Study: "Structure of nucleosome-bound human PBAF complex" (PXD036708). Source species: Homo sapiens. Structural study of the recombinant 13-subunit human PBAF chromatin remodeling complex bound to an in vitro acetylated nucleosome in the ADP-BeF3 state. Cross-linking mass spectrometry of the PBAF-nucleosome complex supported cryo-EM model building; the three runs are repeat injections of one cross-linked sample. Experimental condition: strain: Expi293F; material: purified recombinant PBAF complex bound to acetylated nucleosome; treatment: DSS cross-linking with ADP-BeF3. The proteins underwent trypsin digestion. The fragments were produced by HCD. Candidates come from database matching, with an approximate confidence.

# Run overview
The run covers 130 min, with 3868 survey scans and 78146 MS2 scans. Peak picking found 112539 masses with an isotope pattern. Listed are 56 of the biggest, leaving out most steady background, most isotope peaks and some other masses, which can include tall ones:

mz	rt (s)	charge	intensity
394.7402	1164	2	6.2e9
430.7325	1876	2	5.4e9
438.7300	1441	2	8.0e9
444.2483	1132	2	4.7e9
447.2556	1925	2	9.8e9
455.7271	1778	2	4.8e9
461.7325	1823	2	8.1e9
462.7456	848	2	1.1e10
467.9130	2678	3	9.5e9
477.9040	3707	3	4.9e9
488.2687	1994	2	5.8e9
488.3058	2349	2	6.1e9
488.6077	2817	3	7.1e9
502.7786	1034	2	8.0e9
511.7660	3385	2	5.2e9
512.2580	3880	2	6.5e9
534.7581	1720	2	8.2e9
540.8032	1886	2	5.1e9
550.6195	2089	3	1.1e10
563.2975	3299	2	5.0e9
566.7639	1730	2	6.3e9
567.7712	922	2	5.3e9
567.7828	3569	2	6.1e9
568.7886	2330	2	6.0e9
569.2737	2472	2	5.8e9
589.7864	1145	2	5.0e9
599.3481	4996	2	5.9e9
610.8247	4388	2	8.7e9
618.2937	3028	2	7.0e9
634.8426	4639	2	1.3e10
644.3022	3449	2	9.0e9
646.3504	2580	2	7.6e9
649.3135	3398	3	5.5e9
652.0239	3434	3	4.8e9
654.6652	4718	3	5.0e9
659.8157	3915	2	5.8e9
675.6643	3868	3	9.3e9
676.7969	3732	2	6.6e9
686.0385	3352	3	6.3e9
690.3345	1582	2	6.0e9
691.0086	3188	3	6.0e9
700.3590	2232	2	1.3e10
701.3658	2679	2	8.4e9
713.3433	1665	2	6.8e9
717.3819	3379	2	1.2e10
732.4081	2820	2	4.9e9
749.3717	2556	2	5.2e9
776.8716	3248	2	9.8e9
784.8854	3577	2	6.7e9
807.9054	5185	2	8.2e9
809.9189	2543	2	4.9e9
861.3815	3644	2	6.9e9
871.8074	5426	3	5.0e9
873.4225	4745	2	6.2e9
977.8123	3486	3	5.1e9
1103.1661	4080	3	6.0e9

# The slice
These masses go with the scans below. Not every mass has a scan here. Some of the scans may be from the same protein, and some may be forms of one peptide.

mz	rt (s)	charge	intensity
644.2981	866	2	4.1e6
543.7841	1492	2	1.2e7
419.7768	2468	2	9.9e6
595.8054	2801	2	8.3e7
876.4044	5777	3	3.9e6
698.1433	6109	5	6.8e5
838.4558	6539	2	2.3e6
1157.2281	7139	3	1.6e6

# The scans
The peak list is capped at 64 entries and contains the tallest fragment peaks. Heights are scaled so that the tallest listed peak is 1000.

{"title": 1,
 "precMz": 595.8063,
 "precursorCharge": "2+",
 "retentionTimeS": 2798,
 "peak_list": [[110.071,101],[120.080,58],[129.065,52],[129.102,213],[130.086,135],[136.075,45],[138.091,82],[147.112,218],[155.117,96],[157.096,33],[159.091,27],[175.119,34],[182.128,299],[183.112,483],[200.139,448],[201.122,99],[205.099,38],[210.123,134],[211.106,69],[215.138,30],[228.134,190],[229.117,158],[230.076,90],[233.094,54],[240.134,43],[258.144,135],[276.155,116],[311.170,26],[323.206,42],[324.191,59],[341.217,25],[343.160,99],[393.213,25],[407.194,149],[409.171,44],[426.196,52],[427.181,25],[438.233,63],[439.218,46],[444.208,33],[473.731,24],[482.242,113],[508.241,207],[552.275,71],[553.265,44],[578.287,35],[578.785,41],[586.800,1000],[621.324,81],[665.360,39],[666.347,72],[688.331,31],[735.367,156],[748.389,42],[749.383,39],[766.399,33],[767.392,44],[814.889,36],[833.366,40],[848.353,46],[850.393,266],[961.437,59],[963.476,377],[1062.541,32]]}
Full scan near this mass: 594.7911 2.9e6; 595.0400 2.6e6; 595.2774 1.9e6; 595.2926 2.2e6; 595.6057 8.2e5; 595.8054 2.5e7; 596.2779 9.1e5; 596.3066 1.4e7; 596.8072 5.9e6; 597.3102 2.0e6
Proposed peptide: QVLDNLTMEK
Confidence in the match: 0.99
Runners-up: none close
From: Keratin, type I cytoskeletal 9 (KRT9, P35527) (or a close relative), a common contaminant
Assignments: 147.11 = y1, 276.16 = y2, 407.19 = y3, 508.24 = y4, 621.32 = y5, 311.17 = y5++, 735.37 = y6, 850.39 = y7, 963.48 = y8, 482.24 = y8++, 1062.54 = y9, 228.13 = b2, 341.22 = b3, 129.10 = y1-H2O, 130.09 = y1-NH3, 258.14 = y2-H2O, 833.37 = y7-NH3, 473.73 = y8-NH3++, 210.12 = b2-H2O, 211.11 = b2-NH3, 323.21 = b3-H2O, 324.19 = b3-NH3, 438.23 = b4-H2O, 439.22 = b4-NH3, 552.28 = b5-H2O, 665.36 = b6-H2O, 666.35 = b6-NH3, 766.40 = b7-H2O, 767.39 = b7-NH3, 200.14 = a2, 586.80 = p-H2O++, 201.12 = int LD-CO, 205.10 = int TM-CO, 215.14 = int LT, 229.12 = int LD, 230.08 = int DN, 233.09 = int TM, 343.16 = int LDN, 444.21 = int DNLT

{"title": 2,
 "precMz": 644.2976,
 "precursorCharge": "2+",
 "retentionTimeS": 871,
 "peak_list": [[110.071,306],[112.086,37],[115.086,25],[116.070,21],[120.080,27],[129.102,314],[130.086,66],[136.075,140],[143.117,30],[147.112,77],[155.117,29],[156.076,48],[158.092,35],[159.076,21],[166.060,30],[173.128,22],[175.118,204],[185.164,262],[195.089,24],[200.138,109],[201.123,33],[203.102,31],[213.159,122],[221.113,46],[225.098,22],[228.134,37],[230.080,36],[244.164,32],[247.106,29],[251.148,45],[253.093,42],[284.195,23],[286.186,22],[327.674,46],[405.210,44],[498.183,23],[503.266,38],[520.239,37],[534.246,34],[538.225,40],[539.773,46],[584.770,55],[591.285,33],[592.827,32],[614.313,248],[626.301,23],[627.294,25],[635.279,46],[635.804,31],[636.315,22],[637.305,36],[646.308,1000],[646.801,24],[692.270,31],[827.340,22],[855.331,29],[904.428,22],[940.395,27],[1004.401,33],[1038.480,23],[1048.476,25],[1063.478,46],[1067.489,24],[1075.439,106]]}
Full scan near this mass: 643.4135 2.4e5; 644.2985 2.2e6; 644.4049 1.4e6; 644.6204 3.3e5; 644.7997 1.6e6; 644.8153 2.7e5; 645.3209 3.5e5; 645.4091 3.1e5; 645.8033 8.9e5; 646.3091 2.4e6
Proposed peptide: IVASSHDHGYTT
Confidence in the match: 0.60
Runners-up: none close
From: Isoform B of SWI/SNF-related matrix-associated actin-dependent regulator of chromatin subfamily B member 1 (SMARCB1, Q12824-2), if the peptide is right
Assignments: 221.11 = y2, 1004.40 = y9, 1075.44 = y10, 538.23 = y10++, 213.16 = b2, 284.20 = b3, 904.43 = b9, 1067.49 = b10, 534.25 = b10++, 584.77 = b11++, 203.10 = y2-H2O, 185.16 = a2, 110.07 = Imm-H, 136.08 = Imm-Y

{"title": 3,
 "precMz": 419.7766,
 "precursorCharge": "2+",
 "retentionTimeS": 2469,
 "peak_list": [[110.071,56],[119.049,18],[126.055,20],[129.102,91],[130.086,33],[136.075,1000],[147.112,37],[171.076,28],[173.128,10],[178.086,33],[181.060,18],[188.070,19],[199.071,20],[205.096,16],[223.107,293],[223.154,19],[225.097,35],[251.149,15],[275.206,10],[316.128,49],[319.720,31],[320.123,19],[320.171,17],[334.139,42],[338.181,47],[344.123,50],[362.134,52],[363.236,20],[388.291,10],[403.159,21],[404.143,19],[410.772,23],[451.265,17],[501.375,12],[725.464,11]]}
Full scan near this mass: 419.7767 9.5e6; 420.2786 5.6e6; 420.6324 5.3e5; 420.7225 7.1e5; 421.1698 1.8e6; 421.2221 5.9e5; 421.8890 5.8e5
Proposed peptide: SLHLLKK
Confidence in the match: 0.85
Runners-up: none close
From: Nuclear factor erythroid 2-related factor 2 (NFE2L2, Q16236)
Assignments: 147.11 = y1, 275.21 = y2, 388.29 = y3, 501.38 = y4, 319.72 = y5++, 338.18 = b3, 451.27 = b4, 129.10 = y1-H2O, 130.09 = y1-NH3, 320.17 = b3-H2O, 173.13 = a2, 410.77 = p-H2O++, 110.07 = Imm-H

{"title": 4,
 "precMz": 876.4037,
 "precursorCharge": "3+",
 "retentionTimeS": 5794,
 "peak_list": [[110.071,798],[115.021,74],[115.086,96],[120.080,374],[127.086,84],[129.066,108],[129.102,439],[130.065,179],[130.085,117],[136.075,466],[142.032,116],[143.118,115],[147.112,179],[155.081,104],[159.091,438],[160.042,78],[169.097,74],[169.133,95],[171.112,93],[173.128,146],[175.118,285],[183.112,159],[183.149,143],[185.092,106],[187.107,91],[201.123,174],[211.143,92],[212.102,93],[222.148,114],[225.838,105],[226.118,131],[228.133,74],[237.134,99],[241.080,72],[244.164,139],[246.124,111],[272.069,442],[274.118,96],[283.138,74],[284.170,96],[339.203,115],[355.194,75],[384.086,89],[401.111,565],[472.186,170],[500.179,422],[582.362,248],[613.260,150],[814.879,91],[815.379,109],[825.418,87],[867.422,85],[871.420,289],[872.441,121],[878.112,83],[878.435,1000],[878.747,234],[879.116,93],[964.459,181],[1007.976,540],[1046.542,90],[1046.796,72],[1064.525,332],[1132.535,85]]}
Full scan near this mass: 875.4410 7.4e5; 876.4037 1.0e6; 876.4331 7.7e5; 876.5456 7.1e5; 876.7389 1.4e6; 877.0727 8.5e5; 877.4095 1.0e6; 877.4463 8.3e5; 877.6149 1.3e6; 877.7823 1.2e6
Proposed peptide: no confident match

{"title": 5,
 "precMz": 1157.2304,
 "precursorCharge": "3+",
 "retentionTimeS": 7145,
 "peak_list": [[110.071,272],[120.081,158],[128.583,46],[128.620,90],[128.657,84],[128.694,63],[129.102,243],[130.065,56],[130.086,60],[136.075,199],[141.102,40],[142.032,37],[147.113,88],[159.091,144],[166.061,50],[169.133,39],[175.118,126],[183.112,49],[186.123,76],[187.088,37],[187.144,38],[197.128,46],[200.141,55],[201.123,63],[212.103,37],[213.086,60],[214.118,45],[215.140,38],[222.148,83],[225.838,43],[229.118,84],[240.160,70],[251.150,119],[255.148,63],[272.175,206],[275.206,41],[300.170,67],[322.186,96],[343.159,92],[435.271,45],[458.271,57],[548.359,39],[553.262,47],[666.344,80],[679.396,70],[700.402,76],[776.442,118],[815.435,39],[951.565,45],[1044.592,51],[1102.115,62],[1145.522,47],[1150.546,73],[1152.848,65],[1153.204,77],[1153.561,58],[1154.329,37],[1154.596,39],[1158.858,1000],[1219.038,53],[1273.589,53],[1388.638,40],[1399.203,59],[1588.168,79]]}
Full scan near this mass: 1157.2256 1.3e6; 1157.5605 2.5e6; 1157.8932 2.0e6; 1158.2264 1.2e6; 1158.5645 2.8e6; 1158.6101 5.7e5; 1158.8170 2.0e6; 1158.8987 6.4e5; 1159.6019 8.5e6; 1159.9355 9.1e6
Proposed peptide: QVLDNLTMEKSDLEMQ[Ammonia-loss]YETLQEELM[Oxidation]ALKK
Confidence in the match: 0.10
Runners-up: QVLDNLTMEKSDLEMQYETLQ[Ammonia-loss]EELM[Oxidation]ALKK (confidence 0.10); QVLDN[Ammonia-loss]LTMEKSDLEMQYETLQEELM[Oxidation]ALKK (confidence 0.05); Q[Ammonia-loss]VLDNLTM[Oxidation]EKSDLEMQYETLQEELMALKK (confidence 0.05)
From: Keratin, type I cytoskeletal 9 (KRT9, P35527) (or a close relative), a common contaminant, if the peptide is right
Assignments under the best match: 147.11 = y1, 275.21 = y2, 129.10 = y1-H2O, 130.09 = y1-NH3, 553.26 = b5-NH3, 666.34 = b6-NH3, 1154.60 = b10-H2O, 200.14 = a2, 136.08 = Imm-Y

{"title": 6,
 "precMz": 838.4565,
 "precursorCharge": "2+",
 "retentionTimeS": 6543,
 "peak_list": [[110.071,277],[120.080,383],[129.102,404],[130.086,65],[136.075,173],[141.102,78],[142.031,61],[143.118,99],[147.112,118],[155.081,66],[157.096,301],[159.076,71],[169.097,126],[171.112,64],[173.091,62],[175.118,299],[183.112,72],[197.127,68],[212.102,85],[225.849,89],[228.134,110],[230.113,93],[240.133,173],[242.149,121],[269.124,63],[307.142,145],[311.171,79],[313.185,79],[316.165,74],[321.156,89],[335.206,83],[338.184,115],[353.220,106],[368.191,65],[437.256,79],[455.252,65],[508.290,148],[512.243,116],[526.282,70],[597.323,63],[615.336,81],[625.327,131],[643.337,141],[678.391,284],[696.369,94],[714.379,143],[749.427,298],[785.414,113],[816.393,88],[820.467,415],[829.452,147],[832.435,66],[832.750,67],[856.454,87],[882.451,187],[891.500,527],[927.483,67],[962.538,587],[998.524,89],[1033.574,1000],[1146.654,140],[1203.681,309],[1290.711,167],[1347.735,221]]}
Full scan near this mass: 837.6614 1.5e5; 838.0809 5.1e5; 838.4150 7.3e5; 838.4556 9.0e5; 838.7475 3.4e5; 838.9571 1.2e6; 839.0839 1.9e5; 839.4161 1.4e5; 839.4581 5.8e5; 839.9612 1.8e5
Proposed peptide: LQGSGVTVNALHPGVAR
Confidence in the match: 0.30
Runners-up: none close
From: Retinol dehydrogenase 13 (RDH13, Q8NBN7), if the peptide is right
Assignments: 175.12 = y1, 749.43 = y7, 820.47 = y8, 1033.57 = y10, 1290.71 = y13, 242.15 = b2, 643.34 = b7, 856.45 = b9, 927.48 = b10, 368.19 = b4-H2O, 625.33 = b7-H2O, 829.45 = p-H2O++, 228.13 = int GVA, 110.07 = Imm-H

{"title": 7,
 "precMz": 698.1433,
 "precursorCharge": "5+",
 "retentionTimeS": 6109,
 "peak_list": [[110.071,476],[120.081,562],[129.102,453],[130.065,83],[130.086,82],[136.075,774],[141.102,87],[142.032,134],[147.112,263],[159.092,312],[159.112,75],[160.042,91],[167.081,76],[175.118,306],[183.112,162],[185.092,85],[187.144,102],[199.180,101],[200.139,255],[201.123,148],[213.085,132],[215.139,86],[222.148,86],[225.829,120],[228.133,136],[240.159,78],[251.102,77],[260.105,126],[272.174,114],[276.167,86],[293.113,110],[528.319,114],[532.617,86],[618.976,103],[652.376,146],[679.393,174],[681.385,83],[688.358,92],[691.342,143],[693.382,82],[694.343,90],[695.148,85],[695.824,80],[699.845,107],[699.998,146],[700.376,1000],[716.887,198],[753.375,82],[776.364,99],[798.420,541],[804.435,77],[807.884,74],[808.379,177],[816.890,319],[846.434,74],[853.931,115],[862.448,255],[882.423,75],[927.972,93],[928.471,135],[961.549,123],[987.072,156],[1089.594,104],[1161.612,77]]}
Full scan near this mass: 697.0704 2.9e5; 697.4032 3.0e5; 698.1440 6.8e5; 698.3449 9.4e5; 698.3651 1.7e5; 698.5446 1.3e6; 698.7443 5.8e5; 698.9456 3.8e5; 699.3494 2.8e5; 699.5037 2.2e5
Proposed peptide: QVLDNLTM[Oxidation]EKSDLEMQYETLQEELMALKK
Confidence in the match: 0.90
Runners-up: none close
From: Keratin, type I cytoskeletal 9 (KRT9, P35527) (or a close relative), a common contaminant
Assignments: 147.11 = y1, 961.55 = y8, 1089.59 = y9, 652.38 = y11++, 716.89 = y12++, 798.42 = y13++, 532.62 = y13+++, 862.45 = y14++, 927.97 = y15++, 618.98 = y15+++, 228.13 = b2, 695.82 = b12++, 816.89 = b14++, 882.42 = b15++, 129.10 = y1-H2O, 130.09 = y1-NH3, 853.93 = y14-NH3++, 807.88 = b14-H2O++, 808.38 = b14-NH3++, 200.14 = a2, 136.08 = Imm-Y, 928.47 = y15++ isotope

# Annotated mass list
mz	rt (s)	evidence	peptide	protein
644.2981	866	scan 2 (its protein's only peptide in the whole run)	IVASSHDHGYTT (uncertain)	SMARCB1, if the peptide is right (rests on one peptide)
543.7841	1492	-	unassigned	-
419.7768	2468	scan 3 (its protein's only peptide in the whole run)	SLHLLKK	NFE2L2 (rests on one peptide)
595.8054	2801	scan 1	QVLDNLTMEK	KRT9 (or a close relative), a contaminant
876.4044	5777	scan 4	unassigned	-
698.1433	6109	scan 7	QVLDNLTM[Oxidation]EKSDLEMQYETLQEELMALKK	KRT9 (or a close relative), a contaminant
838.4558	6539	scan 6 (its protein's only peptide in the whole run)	LQGSGVTVNALHPGVAR (only a guess)	RDH13, if the peptide is right (rests on one peptide)
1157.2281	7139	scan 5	QVLDNLTMEKSDLEMQ[Ammonia-loss]YETLQEELM[Oxidation]ALKK (only a guess)	KRT9 (or a close relative), a contaminant, if the peptide is right

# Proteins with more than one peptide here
- Scans 1 and 7: 2 peptides of Keratin, type I cytoskeletal 9 (KRT9, P35527), a common contaminant. These scans cover residues 262-290 of its 623 residues. Scan 5 may belong here too.